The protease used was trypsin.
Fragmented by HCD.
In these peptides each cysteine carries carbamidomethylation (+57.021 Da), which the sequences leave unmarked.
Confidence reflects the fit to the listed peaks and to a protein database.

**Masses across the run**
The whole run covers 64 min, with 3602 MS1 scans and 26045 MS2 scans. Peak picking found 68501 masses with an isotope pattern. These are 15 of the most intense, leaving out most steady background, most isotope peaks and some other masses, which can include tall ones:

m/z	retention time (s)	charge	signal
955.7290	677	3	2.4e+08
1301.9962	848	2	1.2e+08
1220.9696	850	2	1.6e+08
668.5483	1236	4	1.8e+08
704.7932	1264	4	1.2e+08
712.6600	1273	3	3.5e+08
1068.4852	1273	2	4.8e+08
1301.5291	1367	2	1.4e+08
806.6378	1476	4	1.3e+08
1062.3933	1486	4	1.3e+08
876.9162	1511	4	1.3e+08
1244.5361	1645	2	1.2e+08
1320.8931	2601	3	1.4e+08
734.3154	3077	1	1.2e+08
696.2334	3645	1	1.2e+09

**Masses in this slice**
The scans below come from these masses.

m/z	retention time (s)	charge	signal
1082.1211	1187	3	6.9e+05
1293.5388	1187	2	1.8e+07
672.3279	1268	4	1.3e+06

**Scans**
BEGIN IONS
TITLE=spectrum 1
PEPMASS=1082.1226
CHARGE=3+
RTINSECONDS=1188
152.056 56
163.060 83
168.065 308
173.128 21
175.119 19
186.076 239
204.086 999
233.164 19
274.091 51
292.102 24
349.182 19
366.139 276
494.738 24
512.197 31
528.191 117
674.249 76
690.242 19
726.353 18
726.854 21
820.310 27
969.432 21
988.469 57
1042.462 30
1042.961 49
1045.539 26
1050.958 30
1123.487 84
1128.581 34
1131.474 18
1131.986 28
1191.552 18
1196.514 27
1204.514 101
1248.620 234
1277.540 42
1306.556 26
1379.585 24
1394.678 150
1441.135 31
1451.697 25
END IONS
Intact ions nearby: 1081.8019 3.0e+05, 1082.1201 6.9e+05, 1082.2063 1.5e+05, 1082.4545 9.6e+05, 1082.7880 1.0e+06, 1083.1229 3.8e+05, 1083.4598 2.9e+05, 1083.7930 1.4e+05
Top candidate: unassigned

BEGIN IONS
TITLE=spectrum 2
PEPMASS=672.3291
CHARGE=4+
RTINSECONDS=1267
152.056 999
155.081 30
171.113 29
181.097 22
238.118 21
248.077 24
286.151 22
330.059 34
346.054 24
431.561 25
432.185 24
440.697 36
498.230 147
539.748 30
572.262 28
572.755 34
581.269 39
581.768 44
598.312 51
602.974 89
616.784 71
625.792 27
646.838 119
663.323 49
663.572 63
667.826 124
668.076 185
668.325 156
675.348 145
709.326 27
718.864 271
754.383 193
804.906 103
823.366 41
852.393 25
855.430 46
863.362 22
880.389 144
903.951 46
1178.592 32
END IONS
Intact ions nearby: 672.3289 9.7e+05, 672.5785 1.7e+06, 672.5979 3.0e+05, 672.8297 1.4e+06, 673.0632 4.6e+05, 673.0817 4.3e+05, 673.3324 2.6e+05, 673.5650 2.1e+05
Top candidate: REPDPNGGGPTTASGPPAAAEEAQRPR [good, 90%]
Annotation:
* 155.081 = int GP
* 286.151 = b2
* 431.561 = y12+++
* 432.185 = b9-NH3++
* 440.697 = b9++
* 498.230 = b4
* 539.748 = b11++
* 581.269 = b12-H2O++
* 581.768 = b12-H2O++ iso1
* 598.312 = y11++
* 602.974 = y18+++
* 616.784 = b13-H2O++
* 625.792 = b13++
* 646.838 = y12++
* 667.826 = precursor-H2O++++
* 668.076 = precursor-NH3++++
* 668.325 = precursor-NH3++++ iso1
* 675.348 = y13++
* 709.326 = b6
* 718.864 = y14++
* 754.383 = y15++
* 804.906 = y16++
* 823.366 = b8
* 852.393 = a9
* 855.430 = y17++
* 863.362 = b9-NH3
* 880.389 = b9
* 903.951 = y18++
* 1178.592 = y11-NH3

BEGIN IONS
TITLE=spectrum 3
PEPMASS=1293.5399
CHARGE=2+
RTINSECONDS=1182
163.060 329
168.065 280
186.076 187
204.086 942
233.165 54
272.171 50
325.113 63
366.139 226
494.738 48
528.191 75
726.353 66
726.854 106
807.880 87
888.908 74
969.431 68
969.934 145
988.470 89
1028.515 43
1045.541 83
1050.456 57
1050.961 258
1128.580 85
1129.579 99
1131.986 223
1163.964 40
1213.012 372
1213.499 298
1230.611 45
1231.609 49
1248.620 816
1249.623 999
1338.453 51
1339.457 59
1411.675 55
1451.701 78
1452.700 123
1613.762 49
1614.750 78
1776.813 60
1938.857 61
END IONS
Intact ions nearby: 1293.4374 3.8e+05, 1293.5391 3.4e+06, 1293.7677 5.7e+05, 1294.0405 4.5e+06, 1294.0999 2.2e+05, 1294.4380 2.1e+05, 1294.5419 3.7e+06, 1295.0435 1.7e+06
Top candidate: no confident match

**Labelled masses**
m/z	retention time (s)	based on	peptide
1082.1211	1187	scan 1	no label
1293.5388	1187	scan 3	no label
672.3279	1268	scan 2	REPDPNGGGPTTASGPPAAAEEAQRPR